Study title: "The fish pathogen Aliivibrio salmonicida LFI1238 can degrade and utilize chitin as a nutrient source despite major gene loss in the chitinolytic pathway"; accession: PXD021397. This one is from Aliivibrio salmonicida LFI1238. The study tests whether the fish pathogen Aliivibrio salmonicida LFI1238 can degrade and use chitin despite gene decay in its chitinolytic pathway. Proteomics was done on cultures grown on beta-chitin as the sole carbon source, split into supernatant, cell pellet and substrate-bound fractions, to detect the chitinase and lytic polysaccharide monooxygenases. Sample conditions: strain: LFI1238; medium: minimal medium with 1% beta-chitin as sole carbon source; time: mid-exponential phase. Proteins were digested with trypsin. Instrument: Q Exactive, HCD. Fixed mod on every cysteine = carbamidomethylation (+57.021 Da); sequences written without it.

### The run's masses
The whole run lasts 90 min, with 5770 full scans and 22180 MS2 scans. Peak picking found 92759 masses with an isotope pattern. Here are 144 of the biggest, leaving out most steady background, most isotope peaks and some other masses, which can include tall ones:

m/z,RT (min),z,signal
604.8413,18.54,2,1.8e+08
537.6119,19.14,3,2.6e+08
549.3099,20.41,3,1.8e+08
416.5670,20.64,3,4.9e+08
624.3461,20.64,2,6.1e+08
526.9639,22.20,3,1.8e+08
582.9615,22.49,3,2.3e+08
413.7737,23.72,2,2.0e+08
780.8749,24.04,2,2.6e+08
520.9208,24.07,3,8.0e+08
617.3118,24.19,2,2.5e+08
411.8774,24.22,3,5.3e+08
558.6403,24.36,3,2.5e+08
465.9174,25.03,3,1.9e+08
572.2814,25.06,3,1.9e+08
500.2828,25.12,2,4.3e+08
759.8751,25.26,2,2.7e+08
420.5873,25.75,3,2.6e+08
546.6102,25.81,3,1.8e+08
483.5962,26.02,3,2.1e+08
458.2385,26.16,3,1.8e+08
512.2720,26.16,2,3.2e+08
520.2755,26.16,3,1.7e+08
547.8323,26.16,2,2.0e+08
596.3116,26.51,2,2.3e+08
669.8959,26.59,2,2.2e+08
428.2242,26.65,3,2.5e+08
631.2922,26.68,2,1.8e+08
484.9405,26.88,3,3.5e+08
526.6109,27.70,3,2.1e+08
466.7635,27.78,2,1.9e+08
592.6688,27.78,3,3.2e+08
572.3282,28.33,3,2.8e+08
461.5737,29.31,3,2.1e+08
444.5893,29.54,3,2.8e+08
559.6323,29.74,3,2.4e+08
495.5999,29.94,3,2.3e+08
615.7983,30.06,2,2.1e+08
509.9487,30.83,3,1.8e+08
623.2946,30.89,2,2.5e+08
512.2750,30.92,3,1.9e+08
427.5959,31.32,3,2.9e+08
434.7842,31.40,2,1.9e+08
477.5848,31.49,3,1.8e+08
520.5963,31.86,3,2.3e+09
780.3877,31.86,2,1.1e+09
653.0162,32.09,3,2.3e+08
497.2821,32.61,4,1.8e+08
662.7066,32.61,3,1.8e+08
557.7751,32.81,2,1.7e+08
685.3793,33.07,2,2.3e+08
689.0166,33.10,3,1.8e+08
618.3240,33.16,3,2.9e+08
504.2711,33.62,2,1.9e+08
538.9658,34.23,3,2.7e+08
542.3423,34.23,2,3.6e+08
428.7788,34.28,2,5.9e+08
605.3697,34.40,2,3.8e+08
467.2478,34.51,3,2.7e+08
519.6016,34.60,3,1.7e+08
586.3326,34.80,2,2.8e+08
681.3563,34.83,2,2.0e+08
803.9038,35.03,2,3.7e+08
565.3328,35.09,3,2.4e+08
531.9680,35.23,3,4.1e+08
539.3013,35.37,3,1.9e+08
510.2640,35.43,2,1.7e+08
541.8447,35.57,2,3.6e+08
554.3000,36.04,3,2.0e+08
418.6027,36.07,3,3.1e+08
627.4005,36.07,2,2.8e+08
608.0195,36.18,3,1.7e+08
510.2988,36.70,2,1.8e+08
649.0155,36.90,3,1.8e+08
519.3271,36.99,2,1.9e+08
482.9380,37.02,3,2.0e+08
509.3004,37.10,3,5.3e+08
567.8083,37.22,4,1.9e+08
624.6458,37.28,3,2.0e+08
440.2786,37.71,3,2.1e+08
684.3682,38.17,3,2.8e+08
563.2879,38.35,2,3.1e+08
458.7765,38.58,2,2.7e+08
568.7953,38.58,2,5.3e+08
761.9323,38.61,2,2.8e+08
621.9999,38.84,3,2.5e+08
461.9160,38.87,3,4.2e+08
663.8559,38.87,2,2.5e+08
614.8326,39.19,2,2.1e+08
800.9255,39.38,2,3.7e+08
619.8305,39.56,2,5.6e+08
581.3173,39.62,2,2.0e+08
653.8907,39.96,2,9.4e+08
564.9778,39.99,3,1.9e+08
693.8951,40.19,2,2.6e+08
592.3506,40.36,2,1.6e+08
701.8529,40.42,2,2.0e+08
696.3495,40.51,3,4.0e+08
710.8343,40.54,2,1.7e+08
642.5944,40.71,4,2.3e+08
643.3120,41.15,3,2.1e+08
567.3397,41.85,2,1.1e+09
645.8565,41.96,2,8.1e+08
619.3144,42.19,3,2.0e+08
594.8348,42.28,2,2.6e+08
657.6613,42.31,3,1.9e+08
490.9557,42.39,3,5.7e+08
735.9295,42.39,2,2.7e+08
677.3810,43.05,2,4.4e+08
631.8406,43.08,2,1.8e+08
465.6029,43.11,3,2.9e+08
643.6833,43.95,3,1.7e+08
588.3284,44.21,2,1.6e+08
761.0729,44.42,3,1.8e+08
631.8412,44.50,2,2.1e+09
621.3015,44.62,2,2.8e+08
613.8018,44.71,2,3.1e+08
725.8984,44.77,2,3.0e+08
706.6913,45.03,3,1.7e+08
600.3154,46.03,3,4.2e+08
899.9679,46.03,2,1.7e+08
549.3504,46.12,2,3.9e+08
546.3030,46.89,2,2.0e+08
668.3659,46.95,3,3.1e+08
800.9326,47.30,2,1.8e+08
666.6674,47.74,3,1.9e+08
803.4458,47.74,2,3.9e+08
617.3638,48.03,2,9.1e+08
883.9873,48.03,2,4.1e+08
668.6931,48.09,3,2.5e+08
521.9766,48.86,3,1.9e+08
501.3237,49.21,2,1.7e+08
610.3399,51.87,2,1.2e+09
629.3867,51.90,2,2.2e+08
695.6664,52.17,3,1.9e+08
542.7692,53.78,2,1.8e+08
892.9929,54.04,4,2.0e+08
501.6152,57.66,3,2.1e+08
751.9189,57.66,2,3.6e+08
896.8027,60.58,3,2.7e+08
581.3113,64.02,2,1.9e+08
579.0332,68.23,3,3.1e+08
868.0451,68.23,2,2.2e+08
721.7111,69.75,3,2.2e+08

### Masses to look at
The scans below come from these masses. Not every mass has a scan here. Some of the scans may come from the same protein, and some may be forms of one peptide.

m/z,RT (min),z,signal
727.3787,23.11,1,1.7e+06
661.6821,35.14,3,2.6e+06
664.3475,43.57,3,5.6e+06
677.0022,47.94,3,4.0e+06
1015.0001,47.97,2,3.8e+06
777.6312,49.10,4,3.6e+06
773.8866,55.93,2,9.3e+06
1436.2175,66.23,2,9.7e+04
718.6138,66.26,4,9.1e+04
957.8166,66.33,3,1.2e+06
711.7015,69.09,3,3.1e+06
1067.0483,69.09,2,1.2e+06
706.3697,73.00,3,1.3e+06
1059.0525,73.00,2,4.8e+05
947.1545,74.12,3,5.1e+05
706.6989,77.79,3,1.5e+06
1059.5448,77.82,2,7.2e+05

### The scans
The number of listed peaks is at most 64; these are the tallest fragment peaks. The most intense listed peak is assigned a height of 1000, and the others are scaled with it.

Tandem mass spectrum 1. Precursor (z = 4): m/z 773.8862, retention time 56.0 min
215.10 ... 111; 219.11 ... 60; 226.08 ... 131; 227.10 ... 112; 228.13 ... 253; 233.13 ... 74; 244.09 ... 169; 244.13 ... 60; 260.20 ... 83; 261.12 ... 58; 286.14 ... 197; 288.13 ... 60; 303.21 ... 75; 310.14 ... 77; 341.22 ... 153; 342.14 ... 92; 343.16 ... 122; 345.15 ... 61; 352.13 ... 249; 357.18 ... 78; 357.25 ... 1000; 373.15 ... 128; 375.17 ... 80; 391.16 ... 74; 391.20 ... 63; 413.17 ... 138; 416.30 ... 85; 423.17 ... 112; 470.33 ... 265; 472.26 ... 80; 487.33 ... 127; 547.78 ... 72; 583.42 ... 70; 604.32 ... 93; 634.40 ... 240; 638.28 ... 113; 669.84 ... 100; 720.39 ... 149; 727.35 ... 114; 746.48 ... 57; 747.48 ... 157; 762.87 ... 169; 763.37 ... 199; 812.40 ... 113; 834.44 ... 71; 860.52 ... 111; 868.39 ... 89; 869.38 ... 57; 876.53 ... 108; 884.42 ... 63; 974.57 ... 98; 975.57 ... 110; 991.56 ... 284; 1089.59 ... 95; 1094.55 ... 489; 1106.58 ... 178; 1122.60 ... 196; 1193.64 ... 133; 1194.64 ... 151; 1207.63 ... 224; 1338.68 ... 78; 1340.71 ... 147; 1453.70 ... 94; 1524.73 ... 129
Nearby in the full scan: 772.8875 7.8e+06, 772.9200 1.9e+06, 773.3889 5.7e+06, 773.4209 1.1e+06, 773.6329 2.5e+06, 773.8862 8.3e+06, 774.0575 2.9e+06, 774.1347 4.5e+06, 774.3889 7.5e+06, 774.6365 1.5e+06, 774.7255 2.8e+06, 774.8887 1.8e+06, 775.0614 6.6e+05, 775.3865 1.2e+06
Sequence: ENFFGKYPETAALVADMTDDEIFALKR isolated at M+1
Assignment confidence: 99%
Protein: Pyruvate dehydrogenase E1 component (aceE, B6ELF6)
Matched peaks: 226.08 [b2-H2O], 244.09 [b2], 244.13 [internal-TAA], 286.14 [internal-VAD], 303.21 [y2], 373.15 [b3-H2O], 391.16 [b3], 416.30 [y3], 487.33 [y4], 604.32 [y10 2+], 634.40 [y5], 669.84 [y11 2+], 727.35 [y12 2+], 747.48 [y6], 762.87 [y13 2+], 763.37 [y13 2+ isotope], 812.40 [y14 2+], 868.39 [b7-H2O], 869.38 [b7-NH3], 876.53 [y7], 991.56 [y8], 1094.55 [y20-H2O 2+], 1106.58 [y9], 1207.63 [y10], 1338.68 [y11], 1453.70 [y12], 1524.73 [y13]

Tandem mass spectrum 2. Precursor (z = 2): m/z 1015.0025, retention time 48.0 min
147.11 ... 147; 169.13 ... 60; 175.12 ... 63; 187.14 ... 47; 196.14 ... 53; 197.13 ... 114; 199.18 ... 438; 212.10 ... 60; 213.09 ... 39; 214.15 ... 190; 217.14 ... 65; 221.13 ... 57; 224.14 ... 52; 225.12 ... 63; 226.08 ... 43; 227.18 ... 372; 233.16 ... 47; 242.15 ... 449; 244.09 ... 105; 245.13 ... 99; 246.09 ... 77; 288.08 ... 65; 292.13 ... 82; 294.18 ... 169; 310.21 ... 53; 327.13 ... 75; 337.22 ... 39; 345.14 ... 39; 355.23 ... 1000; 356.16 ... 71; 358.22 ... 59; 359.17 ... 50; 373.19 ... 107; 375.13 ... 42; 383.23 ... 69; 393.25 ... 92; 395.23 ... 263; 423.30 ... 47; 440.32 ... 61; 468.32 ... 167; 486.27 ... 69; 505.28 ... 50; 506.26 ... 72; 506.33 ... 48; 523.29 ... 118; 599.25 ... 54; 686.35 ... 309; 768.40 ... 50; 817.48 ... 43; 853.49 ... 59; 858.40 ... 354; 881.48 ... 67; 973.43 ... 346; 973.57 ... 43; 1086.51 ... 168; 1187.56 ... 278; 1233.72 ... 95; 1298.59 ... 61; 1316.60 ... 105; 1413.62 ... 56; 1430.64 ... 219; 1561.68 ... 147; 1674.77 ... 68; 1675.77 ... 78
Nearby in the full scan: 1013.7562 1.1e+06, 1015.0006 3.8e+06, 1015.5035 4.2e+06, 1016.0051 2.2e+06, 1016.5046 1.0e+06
Sequence: LLQLMNETIDGDYQTFK
Assignment confidence: 99%
Protein: Pyruvate dehydrogenase E1 component (aceE, B6ELF6)
Matched peaks: 147.11 [y1], 199.18 [a2], 214.15 [internal-LQ-CO], 217.14 [internal-LM-CO], 226.08 [internal-NE-H2O], 227.18 [b2], 242.15 [internal-LQ], 244.09 [internal-NE], 245.13 [internal-LM], 246.09 [internal-MN], 288.08 [internal-DGD], 292.13 [internal-YQ], 294.18 [y2], 327.13 [internal-NET-H2O], 337.22 [b3-H2O], 345.14 [internal-NET], 355.23 [b3], 359.17 [internal-LMN], 373.19 [internal-QLM], 375.13 [internal-MNE], 395.23 [y3], 440.32 [a4], 468.32 [b4], 486.27 [internal-LQLM], 505.28 [y4-H2O], 506.26 [y4-NH3], 523.29 [y4], 686.35 [y5], 858.40 [y7], 973.43 [y8], 1086.51 [y9], 1187.56 [y10], 1298.59 [y11-H2O], 1316.60 [y11], 1413.62 [y12-NH3], 1430.64 [y12], 1561.68 [y13], 1674.77 [y14], 1675.77 [y14 isotope]

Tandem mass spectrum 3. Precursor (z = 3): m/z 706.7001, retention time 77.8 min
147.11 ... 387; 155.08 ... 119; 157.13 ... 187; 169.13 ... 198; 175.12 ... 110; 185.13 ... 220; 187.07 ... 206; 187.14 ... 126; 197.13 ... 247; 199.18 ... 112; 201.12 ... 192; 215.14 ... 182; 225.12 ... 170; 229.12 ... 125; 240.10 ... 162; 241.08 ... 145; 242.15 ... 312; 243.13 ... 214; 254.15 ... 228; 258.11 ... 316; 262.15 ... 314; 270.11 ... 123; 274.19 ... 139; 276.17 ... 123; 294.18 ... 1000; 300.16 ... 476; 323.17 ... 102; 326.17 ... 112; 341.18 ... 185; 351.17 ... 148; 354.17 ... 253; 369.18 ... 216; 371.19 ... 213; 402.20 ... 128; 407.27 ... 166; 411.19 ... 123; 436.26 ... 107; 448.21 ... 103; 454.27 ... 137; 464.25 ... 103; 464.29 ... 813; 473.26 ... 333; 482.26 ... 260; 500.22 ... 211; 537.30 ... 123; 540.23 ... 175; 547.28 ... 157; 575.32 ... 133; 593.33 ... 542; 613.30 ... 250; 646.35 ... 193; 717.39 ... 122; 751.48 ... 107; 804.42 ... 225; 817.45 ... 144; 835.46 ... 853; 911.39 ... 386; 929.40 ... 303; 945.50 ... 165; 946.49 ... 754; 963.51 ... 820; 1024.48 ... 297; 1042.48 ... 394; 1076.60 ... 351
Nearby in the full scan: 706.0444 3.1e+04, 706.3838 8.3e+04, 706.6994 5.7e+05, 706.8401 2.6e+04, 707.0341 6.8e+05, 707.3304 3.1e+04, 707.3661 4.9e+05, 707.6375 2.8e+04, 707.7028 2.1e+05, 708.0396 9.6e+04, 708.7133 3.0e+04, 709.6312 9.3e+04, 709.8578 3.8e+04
Sequence: LDGPVMGN[+0.9840]GSIIQELEGLFK
Assignment confidence: 95%
Protein: Pyruvate dehydrogenase E1 component (aceE, B6ELF6)
Matched peaks: 147.11 [y1], 155.08 [internal-GP], 169.13 [internal-PV-CO], 187.07 [internal-EG], 197.13 [internal-PV], 201.12 [a2], 215.14 [internal-EL-CO], 225.12 [internal-EL-H2O], 229.12 [b2], 240.10 [internal-QE-H2O], 242.15 [internal-IQ], 243.13 [internal-EL], 254.15 [internal-GPV], 258.11 [internal-QE], 270.11 [internal-DGP], 276.17 [y2-H2O], 294.18 [y2], 300.16 [internal-LEG], 369.18 [internal-DGPV], 371.19 [internal-IQE], 407.27 [y3], 454.27 [a5], 464.25 [b5-H2O], 464.29 [y4], 473.26 [y8-H2O 2+], 482.26 [b5], 500.22 [internal-PVMGN[+0.9840]], 575.32 [y5-H2O], 593.33 [y5], 613.30 [b6], 817.45 [y7-H2O], 835.46 [y7], 911.39 [b10-H2O], 929.40 [b10], 946.49 [y8-NH3], 963.51 [y8], 1024.48 [b11-H2O], 1042.48 [b11], 1076.60 [y9]

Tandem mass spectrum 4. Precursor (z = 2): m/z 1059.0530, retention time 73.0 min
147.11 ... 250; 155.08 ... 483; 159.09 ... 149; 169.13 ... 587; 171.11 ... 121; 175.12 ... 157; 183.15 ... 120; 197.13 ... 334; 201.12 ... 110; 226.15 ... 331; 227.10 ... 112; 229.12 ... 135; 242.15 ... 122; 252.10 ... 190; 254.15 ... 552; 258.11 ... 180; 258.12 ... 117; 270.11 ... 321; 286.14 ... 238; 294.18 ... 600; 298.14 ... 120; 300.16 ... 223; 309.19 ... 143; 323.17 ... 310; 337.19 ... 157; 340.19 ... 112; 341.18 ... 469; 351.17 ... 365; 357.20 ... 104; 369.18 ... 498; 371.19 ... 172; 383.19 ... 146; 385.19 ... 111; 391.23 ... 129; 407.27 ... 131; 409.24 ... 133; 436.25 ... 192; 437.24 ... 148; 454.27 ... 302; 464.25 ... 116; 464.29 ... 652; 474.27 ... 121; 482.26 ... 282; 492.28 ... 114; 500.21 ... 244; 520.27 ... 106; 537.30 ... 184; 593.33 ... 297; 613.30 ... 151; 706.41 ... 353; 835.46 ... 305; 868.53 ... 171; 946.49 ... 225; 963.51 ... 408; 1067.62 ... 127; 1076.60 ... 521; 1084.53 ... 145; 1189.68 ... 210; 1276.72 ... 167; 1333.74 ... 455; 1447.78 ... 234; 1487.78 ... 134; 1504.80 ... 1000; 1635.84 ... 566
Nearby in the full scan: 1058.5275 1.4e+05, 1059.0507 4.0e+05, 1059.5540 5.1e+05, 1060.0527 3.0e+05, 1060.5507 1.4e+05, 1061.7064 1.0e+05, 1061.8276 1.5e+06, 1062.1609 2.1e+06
Compared with scan 3, this peptide measures about 0.99 Da lighter. Shared peaks include scan 3's y1, y2, y3, y4, y5, y7, y8 and y9.
Sequence: LDGPVMGNGSIIQELEGLFK
Assignment confidence: 99%
Protein: Pyruvate dehydrogenase E1 component (aceE, B6ELF6)
Matched peaks: 147.11 [y1], 155.08 [internal-GP], 169.13 [internal-PV-CO], 171.11 [internal-GL], 197.13 [internal-PV], 201.12 [a2], 229.12 [b2], 242.15 [internal-IQ], 254.15 [internal-GPV], 258.11 [internal-QE], 270.11 [internal-DGP], 286.14 [b3], 294.18 [y2], 300.16 [internal-LEG], 369.18 [internal-DGPV], 371.19 [internal-IQE], 383.19 [b4], 385.19 [internal-GPVM], 407.27 [y3], 454.27 [a5], 464.25 [b5-H2O], 464.29 [y4], 482.26 [b5], 593.33 [y5], 613.30 [b6], 706.41 [y6], 835.46 [y7], 946.49 [y8-NH3], 963.51 [y8], 1076.60 [y9], 1189.68 [y10], 1276.72 [y11], 1333.74 [y12], 1447.78 [y13], 1487.78 [y14-NH3], 1504.80 [y14], 1635.84 [y15]

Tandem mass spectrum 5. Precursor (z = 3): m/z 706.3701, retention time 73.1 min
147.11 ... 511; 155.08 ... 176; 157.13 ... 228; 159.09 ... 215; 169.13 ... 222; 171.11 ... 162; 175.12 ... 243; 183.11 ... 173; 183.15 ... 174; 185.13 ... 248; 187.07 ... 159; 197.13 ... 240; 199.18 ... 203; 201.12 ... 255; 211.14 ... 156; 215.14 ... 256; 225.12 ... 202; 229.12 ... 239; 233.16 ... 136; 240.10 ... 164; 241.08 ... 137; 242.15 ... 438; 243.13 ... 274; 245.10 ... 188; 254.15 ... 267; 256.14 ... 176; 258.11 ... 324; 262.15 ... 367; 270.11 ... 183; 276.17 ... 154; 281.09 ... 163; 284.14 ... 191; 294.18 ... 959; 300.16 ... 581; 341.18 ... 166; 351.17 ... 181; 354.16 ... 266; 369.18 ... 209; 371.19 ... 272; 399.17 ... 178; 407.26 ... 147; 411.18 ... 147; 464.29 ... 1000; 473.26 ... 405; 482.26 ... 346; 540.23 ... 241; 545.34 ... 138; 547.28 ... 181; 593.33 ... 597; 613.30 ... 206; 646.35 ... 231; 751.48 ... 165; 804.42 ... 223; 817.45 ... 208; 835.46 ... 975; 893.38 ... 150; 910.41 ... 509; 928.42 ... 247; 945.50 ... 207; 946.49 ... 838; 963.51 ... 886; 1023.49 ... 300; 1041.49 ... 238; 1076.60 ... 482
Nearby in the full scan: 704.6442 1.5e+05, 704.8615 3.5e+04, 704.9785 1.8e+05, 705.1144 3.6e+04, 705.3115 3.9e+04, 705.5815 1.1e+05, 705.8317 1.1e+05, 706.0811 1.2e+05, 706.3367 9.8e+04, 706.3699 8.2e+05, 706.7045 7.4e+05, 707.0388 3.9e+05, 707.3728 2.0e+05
Same neutral mass as scan 4, at another charge and at about the same time. Shared peaks include scan 4's y1, y2, y3, y4, y5, y7, y8 and y9.
Sequence: LDGPVMGNGSIIQELEGLFK
Assignment confidence: 99%
Protein: Pyruvate dehydrogenase E1 component (aceE, B6ELF6)
Matched peaks: 147.11 [y1], 155.08 [internal-GP], 169.13 [internal-PV-CO], 171.11 [internal-GL], 187.07 [internal-EG], 197.13 [internal-PV], 201.12 [a2], 215.14 [internal-EL-CO], 225.12 [internal-EL-H2O], 229.12 [b2], 240.10 [internal-QE-H2O], 242.15 [internal-IQ], 243.13 [internal-EL], 254.15 [internal-GPV], 258.11 [internal-QE], 270.11 [internal-DGP], 276.17 [y2-H2O], 294.18 [y2], 300.16 [internal-LEG], 369.18 [internal-DGPV], 371.19 [internal-IQE], 407.26 [y3], 464.29 [y4], 473.26 [y8-H2O 2+], 482.26 [b5], 593.33 [y5], 613.30 [b6], 817.45 [y7-H2O], 835.46 [y7], 910.41 [b10-H2O], 928.42 [b10], 945.50 [y8-H2O], 946.49 [y8-NH3], 963.51 [y8], 1023.49 [b11-H2O], 1076.60 [y9]

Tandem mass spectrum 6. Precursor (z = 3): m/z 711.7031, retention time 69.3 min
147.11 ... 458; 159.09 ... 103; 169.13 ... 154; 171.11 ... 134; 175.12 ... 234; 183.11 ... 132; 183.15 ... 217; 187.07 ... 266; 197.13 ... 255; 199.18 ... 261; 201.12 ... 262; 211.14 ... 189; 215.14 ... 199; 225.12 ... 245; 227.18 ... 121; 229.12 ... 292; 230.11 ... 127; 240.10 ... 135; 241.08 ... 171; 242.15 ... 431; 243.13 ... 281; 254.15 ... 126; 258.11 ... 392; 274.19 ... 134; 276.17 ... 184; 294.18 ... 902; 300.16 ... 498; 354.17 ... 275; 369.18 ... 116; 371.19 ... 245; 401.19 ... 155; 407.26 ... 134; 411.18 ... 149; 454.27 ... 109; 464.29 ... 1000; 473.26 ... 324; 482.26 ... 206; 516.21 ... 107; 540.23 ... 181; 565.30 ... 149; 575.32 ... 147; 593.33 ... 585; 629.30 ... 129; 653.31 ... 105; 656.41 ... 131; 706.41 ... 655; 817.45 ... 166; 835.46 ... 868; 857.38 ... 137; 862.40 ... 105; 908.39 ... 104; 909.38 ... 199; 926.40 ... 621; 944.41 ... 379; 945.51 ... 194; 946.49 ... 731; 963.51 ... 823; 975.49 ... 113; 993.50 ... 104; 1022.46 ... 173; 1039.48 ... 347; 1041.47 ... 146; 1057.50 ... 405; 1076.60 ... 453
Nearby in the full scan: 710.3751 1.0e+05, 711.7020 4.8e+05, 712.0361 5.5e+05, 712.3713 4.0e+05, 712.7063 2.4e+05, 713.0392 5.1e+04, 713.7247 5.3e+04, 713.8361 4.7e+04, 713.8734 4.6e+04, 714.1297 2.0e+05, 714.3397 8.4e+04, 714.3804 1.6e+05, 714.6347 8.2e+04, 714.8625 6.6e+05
Relative to scan 4, this peptide measures about 16.00 Da heavier. Shared peaks include scan 4's y2, y3, y4, y5, y6, y7, y8 and y9. Shifted by that mass: that scan's b6 to 629.30.
Sequence: LDGPVM[+15.9949]GNGSIIQELEGLFK
Assignment confidence: 99%
Protein: Pyruvate dehydrogenase E1 component (aceE, B6ELF6)
Matched peaks: 147.11 [y1], 169.13 [internal-PV-CO], 171.11 [internal-GL], 187.07 [internal-EG], 197.13 [internal-PV], 199.18 [internal-II-CO], 201.12 [a2], 215.14 [internal-EL-CO], 225.12 [internal-EL-H2O], 227.18 [internal-II], 229.12 [b2], 230.11 [internal-QE-CO], 240.10 [internal-QE-H2O], 242.15 [internal-IQ], 243.13 [internal-EL], 254.15 [internal-GPV], 258.11 [internal-QE], 276.17 [y2-H2O], 294.18 [y2], 300.16 [internal-LEG], 369.18 [internal-DGPV], 371.19 [internal-IQE], 401.19 [internal-GPVM[+15.9949]], 407.26 [y3], 454.27 [a5], 464.29 [y4], 473.26 [y8-H2O 2+], 482.26 [b5], 565.30 [b6-CH4SO], 575.32 [y5-H2O], 593.33 [y5], 629.30 [b6], 706.41 [y6], 817.45 [y7-H2O], 835.46 [y7], 857.38 [b9], 926.40 [b10-H2O], 944.41 [b10], 945.51 [y8-H2O], 946.49 [y8-NH3], 963.51 [y8], 993.50 [b11-CH4SO], 1039.48 [b11-H2O], 1057.50 [b11], 1076.60 [y9]

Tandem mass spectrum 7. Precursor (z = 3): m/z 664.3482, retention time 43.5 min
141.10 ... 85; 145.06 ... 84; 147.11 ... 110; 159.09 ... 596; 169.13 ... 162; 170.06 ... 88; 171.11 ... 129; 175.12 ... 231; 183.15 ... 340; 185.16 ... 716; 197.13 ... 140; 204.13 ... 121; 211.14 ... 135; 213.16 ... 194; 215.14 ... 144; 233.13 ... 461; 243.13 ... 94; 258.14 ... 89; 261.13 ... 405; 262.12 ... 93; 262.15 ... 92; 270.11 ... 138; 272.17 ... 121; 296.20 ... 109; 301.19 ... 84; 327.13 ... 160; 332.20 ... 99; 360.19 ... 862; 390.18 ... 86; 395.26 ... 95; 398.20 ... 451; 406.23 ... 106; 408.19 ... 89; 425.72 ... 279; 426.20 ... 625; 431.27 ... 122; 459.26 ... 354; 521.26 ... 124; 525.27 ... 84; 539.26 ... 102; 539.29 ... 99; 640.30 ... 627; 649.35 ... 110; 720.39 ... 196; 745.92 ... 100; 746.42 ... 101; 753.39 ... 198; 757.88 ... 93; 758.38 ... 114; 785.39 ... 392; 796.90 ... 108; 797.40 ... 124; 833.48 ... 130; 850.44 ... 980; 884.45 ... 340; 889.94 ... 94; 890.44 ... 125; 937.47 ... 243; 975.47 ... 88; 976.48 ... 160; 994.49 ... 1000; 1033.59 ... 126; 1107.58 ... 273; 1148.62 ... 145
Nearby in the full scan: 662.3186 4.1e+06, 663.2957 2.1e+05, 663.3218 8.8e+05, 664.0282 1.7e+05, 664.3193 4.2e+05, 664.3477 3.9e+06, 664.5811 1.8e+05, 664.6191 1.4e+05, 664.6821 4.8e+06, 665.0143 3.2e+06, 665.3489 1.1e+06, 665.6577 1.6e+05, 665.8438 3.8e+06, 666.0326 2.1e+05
Sequence: VIWGSNWDSLLAKDTTGK
Assignment confidence: 99%
Protein: Pyruvate dehydrogenase E1 component (aceE, B6ELF6)
Matched peaks: 147.11 [y1], 159.09 [W immonium], 185.16 [a2], 204.13 [y2], 213.16 [b2], 406.23 [y4], 521.26 [y5], 640.30 [b6-NH3], 649.35 [y6], 720.39 [y7], 796.90 [y15 2+], 797.40 [y15 2+ isotope], 833.48 [y8], 889.94 [y16 2+], 890.44 [y16 2+ isotope], 937.47 [y17-H2O 2+], 1033.59 [y10], 1148.62 [y11]
Likely co-fragmented peptide: M[+15.9949]IVVPNGGVIGSPITNYSR (3+, m/z 664.02): 175.12 [y1], 261.13 [b2], 262.15 [y2], 360.19 [b3], 459.26 [b4], 539.26 [y4], 753.39 [y6], 850.44 [y7], 994.49 [y9], 1107.58 [y10]

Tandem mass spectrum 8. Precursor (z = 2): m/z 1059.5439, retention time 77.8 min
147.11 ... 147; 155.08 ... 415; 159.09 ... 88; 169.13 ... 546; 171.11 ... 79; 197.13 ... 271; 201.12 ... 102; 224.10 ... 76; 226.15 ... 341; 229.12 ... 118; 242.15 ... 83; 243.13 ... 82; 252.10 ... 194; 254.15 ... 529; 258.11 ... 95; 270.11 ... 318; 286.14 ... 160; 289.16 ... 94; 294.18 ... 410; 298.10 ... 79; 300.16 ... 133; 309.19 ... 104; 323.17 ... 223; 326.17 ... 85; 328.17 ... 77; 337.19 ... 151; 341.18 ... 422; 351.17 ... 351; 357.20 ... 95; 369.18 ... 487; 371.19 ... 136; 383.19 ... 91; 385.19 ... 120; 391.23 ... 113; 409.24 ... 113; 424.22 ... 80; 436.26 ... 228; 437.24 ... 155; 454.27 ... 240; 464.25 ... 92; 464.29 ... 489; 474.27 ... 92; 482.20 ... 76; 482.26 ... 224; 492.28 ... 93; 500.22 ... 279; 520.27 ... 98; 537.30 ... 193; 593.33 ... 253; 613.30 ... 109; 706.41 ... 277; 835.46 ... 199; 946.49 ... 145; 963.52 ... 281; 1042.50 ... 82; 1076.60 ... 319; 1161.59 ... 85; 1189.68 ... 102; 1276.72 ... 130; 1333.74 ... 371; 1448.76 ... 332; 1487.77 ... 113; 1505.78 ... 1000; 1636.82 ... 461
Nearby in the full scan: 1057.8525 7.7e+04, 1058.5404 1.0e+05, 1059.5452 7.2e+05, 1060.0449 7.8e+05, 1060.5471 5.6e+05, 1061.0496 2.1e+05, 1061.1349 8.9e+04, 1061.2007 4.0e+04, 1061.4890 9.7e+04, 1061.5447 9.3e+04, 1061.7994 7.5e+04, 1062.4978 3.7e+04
The same neutral mass as scan 3, in a different charge state and at about the same time. Shared peaks include scan 3's b6, y1, y2, y4, y5, y7, y8 and y9.
Sequence: LDGPVMGN[+0.9840]GSIIQELEGLFK
Assignment confidence: 99%
Protein: Pyruvate dehydrogenase E1 component (aceE, B6ELF6)
Matched peaks: 147.11 [y1], 155.08 [internal-GP], 169.13 [internal-PV-CO], 171.11 [internal-GL], 197.13 [internal-PV], 201.12 [a2], 229.12 [b2], 242.15 [internal-IQ], 243.13 [internal-EL], 254.15 [internal-GPV], 258.11 [internal-QE], 270.11 [internal-DGP], 286.14 [b3], 294.18 [y2], 300.16 [internal-LEG], 328.17 [internal-PVM], 369.18 [internal-DGPV], 371.19 [internal-IQE], 383.19 [b4], 385.19 [internal-GPVM], 454.27 [a5], 464.25 [b5-H2O], 464.29 [y4], 482.26 [b5], 500.22 [internal-PVMGN[+0.9840]], 593.33 [y5], 613.30 [b6], 706.41 [y6], 835.46 [y7], 946.49 [y8-NH3], 963.52 [y8], 1076.60 [y9], 1189.68 [y10], 1276.72 [y11], 1333.74 [y12], 1448.76 [y13], 1487.77 [y14-H2O], 1505.78 [y14], 1636.82 [y15]

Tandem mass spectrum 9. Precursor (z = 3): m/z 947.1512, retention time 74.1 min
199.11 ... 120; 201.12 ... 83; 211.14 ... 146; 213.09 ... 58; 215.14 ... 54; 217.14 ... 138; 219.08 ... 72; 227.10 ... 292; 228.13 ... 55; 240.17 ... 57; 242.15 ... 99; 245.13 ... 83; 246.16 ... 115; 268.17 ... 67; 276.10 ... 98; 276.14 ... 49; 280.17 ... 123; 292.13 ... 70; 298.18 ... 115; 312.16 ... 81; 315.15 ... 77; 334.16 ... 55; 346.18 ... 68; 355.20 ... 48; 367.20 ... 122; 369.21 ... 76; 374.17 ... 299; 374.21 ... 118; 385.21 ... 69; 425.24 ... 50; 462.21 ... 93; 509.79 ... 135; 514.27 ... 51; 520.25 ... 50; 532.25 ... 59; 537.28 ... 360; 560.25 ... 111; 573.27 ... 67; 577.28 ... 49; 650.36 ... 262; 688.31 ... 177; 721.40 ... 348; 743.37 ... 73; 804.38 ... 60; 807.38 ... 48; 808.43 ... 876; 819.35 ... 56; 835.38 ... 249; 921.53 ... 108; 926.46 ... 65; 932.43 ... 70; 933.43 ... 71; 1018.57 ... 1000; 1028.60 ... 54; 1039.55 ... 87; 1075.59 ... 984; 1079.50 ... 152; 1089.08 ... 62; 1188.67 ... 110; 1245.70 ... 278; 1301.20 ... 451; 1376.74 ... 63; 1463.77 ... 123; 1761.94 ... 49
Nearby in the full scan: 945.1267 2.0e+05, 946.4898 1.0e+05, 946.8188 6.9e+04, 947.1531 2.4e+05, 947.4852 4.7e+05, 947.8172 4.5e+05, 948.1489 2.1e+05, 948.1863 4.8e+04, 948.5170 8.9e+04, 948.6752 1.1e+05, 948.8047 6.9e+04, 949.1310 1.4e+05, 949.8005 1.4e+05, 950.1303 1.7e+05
Sequence: LMPEFWQFPTVSMGLGPISAIYQAR
Assignment confidence: 99%
Protein: Pyruvate dehydrogenase E1 component (aceE, B6ELF6)
Matched peaks: 199.11 [internal-PT], 201.12 [internal-TV], 211.14 [internal-PI], 217.14 [a2], 219.08 [internal-SM], 227.10 [internal-PE], 228.13 [internal-GLG], 245.13 [b2], 246.16 [y2], 268.17 [internal-LGP], 276.10 [internal-SMG], 276.14 [internal-QF], 280.17 [internal-PTV-H2O], 292.13 [internal-YQ], 298.18 [internal-PTV], 315.15 [internal-WQ], 334.16 [internal-FW], 346.18 [internal-FPT], 355.20 [internal-GPIS], 369.21 [internal-PISA], 374.17 [internal-PEF], 374.21 [y3], 385.21 [internal-PTVS], 462.21 [internal-FWQ], 509.79 [y9 2+], 520.25 [y4-NH3], 537.28 [y4], 560.25 [internal-PEFW], 573.27 [internal-PTVSMG], 650.36 [y5], 688.31 [internal-PEFWQ], 721.40 [y6], 804.38 [b6], 808.43 [y7], 835.38 [internal-PEFWQF], 932.43 [b7], 933.43 [b7 isotope], 1018.57 [y9], 1075.59 [y10], 1079.50 [b8], 1188.67 [y11], 1245.70 [y12], 1376.74 [y13], 1463.77 [y14]

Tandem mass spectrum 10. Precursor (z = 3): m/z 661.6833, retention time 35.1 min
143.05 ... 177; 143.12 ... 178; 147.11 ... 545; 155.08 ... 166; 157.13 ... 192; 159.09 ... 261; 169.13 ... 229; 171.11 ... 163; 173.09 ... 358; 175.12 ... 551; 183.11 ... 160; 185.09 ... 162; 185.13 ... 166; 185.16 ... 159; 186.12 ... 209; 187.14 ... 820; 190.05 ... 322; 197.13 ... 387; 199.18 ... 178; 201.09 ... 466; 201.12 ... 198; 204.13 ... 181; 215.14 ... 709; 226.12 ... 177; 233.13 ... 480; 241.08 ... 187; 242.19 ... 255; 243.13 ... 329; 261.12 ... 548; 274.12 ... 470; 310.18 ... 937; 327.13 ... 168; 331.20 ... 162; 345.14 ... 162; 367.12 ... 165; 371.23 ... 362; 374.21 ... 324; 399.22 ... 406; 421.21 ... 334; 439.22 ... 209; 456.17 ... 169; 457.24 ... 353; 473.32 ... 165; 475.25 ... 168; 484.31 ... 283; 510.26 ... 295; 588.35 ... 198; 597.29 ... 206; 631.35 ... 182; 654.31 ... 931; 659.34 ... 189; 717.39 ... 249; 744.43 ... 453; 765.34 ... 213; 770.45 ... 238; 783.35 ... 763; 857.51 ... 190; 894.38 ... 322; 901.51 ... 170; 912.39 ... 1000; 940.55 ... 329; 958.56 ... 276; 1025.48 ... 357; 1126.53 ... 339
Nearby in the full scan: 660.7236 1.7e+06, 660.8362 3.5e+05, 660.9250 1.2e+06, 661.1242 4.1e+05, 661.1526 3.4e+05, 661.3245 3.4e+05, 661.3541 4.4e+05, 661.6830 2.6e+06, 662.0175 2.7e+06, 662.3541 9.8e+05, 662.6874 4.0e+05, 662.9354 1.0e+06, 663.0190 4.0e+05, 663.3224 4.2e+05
Sequence: IKELPYLTLEEGSAEYK
Assignment confidence: 99%
Protein: Pyruvate dehydrogenase E1 component (aceE, B6ELF6)
Matched peaks: 147.11 [y1], 173.09 [internal-AE-CO], 187.14 [internal-LT-CO], 197.13 [internal-LT-H2O], 201.09 [internal-AE], 215.14 [internal-LT], 233.13 [internal-PY-CO], 242.19 [b2], 243.13 [internal-EL], 261.12 [internal-PY], 310.18 [y2], 345.14 [internal-EGSA], 371.23 [b3], 374.21 [internal-LPY], 421.21 [y3-H2O], 439.22 [y3], 475.25 [internal-PYLT], 484.31 [b4], 510.26 [y4], 597.29 [y5], 654.31 [y6], 717.39 [internal-PYLTLE], 744.43 [b6], 765.34 [y7-H2O], 783.35 [y7], 857.51 [b7], 894.38 [y8-H2O], 912.39 [y8], 940.55 [b8-H2O], 958.56 [b8], 1025.48 [y9], 1126.53 [y10]

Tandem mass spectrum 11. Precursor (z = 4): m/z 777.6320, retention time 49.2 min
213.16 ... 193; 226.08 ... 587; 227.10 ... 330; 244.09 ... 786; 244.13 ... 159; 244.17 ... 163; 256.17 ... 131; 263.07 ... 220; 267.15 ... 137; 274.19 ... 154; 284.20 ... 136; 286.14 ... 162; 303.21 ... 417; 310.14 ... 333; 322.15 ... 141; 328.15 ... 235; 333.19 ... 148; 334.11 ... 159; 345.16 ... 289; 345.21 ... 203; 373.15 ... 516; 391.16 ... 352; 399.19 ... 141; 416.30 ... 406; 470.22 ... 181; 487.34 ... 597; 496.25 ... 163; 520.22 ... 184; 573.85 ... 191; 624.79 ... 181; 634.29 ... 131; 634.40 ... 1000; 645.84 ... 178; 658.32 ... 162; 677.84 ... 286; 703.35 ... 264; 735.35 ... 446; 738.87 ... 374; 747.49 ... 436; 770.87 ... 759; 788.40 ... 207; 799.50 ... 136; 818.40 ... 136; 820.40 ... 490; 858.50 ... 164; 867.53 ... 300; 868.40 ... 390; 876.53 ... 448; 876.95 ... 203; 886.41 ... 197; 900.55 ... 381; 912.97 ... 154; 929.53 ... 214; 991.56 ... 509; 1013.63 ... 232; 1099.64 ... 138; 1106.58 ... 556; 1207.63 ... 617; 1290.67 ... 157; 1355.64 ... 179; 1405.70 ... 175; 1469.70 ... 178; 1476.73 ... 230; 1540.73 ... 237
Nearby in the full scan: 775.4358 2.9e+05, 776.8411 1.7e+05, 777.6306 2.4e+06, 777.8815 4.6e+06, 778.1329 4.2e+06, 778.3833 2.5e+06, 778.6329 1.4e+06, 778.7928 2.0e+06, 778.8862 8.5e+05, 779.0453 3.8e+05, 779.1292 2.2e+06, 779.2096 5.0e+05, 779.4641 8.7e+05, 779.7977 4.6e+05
Sequence: ENFFGKYPETAALVADM[+15.9949]TDDEIFALKR
Assignment confidence: 99%
Protein: Pyruvate dehydrogenase E1 component (aceE, B6ELF6)
Matched peaks: 213.16 [internal-LV], 226.08 [b2-H2O], 227.10 [internal-PE], 244.09 [b2], 244.13 [internal-TAA], 256.17 [internal-AAL], 263.07 [internal-DM[+15.9949]], 284.20 [internal-ALV], 286.14 [internal-VAD], 303.21 [y2], 310.14 [internal-PET-H2O], 328.15 [internal-PET], 333.19 [internal-FGK], 334.11 [internal-ADM[+15.9949]], 373.15 [b3-H2O], 391.16 [b3], 399.19 [internal-PETA], 416.30 [y3], 470.22 [internal-PETAA], 487.34 [y4], 496.25 [internal-FGKY], 520.22 [b4-H2O], 634.40 [y5], 645.84 [y11-CH4SO 2+], 677.84 [y11 2+], 703.35 [y12-CH4SO 2+], 735.35 [y12 2+], 738.87 [y13-CH4SO 2+], 747.49 [y6], 770.87 [y13 2+], 788.40 [y14-CH4SO 2+], 820.40 [y14 2+], 868.40 [b7-H2O], 876.53 [y7], 876.95 [y15 2+], 886.41 [b7], 991.56 [y8], 1106.58 [y9], 1207.63 [y10], 1290.67 [y11-CH4SO], 1405.70 [y12-CH4SO], 1469.70 [y12], 1476.73 [y13-CH4SO], 1540.73 [y13]

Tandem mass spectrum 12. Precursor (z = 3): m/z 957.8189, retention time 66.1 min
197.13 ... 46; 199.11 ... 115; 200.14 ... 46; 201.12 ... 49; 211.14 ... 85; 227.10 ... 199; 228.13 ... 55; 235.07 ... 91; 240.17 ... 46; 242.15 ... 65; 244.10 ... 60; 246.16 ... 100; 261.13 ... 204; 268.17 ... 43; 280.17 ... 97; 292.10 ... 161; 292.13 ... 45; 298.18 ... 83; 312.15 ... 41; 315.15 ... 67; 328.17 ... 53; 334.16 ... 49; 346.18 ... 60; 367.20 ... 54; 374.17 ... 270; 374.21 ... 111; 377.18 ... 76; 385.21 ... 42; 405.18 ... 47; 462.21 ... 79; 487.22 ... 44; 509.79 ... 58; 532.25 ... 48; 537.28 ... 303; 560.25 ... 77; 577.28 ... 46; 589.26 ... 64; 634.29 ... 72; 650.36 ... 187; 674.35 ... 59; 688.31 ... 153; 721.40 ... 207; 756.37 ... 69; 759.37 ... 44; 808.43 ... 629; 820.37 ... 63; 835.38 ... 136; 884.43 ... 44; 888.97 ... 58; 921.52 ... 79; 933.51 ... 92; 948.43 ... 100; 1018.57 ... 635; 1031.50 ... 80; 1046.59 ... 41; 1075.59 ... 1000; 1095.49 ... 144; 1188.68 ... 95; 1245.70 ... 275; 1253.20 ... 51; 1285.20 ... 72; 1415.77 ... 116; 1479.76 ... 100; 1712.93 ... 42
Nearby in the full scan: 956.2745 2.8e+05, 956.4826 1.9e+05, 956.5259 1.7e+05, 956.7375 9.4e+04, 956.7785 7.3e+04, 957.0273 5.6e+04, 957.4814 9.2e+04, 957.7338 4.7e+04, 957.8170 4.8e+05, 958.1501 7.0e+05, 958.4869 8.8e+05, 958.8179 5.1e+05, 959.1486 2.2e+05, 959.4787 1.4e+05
Compared with scan 9, the neutral mass is about 32.00 Da heavier. Recurring here: that scan's y5, y6, y7, y9, y9 2+, y10, y11 and y12.
Sequence: LM[+15.9949]PEFWQFPTVSM[+15.9949]GLGPISAIYQAR
Assignment confidence: 90%
Protein: Pyruvate dehydrogenase E1 component (aceE, B6ELF6)
Matched peaks: 197.13 [b2-CH4SO], 199.11 [internal-PT], 201.12 [internal-TV], 211.14 [internal-PI], 227.10 [internal-PE], 228.13 [internal-GLG], 235.07 [internal-SM[+15.9949]], 246.16 [y2], 261.13 [b2], 268.17 [internal-LGP], 280.17 [internal-PTV-H2O], 292.10 [internal-SM[+15.9949]G], 292.13 [internal-YQ], 298.18 [internal-PTV], 315.15 [internal-WQ], 328.17 [internal-FPT-H2O], 334.16 [internal-FW], 346.18 [internal-FPT], 374.17 [internal-PEF], 374.21 [y3], 385.21 [internal-PTVS], 405.18 [internal-SM[+15.9949]GL], 462.21 [internal-FWQ], 487.22 [b4], 509.79 [y9 2+], 537.28 [y4], 560.25 [internal-PEFW], 589.26 [internal-PTVSM[+15.9949]G], 634.29 [b5], 650.36 [y5], 688.31 [internal-PEFWQ], 721.40 [y6], 756.37 [b6-CH4SO], 808.43 [y7], 820.37 [b6], 835.38 [internal-PEFWQF], 884.43 [b7-CH4SO], 888.97 [y17 2+], 921.52 [y8], 948.43 [b7], 1018.57 [y9], 1031.50 [b8-CH4SO], 1075.59 [y10], 1095.49 [b8], 1188.68 [y11], 1245.70 [y12], 1415.77 [y14-CH4SO], 1479.76 [y14], 1712.93 [y17-CH4SO]

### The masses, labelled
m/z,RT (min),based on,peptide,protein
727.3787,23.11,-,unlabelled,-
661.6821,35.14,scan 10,IKELPYLTLEEGSAEYK,aceE
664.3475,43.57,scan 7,VIWGSNWDSLLAKDTTGK,aceE
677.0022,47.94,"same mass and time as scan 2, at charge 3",LLQLMNETIDGDYQTFK,aceE
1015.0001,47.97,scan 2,LLQLMNETIDGDYQTFK,aceE
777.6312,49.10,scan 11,ENFFGKYPETAALVADM[+15.9949]TDDEIFALKR,aceE
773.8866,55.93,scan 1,ENFFGKYPETAALVADMTDDEIFALKR isolated at M+1,aceE
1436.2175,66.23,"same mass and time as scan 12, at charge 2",LM[+15.9949]PEFWQFPTVSM[+15.9949]GLGPISAIYQAR,aceE
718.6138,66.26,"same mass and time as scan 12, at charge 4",LM[+15.9949]PEFWQFPTVSM[+15.9949]GLGPISAIYQAR,aceE
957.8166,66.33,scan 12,LM[+15.9949]PEFWQFPTVSM[+15.9949]GLGPISAIYQAR,aceE
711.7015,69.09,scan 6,LDGPVM[+15.9949]GNGSIIQELEGLFK,aceE
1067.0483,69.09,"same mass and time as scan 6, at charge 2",LDGPVM[+15.9949]GNGSIIQELEGLFK,aceE
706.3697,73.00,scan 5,LDGPVMGNGSIIQELEGLFK,aceE
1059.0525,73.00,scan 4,LDGPVMGNGSIIQELEGLFK,aceE
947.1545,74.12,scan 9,LMPEFWQFPTVSMGLGPISAIYQAR,aceE
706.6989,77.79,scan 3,LDGPVMGN[+0.9840]GSIIQELEGLFK,aceE
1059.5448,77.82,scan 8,LDGPVMGN[+0.9840]GSIIQELEGLFK,aceE

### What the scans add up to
- Scans 1, 2, 3, 4, 5, 6, 7, 8, 9, 10, 11 and 12: 6 peptides of Pyruvate dehydrogenase E1 component (aceE, B6ELF6). These scans cover residues 181-205, 263-282, 291-325, 334-360 and 434-450 of its 887 residues.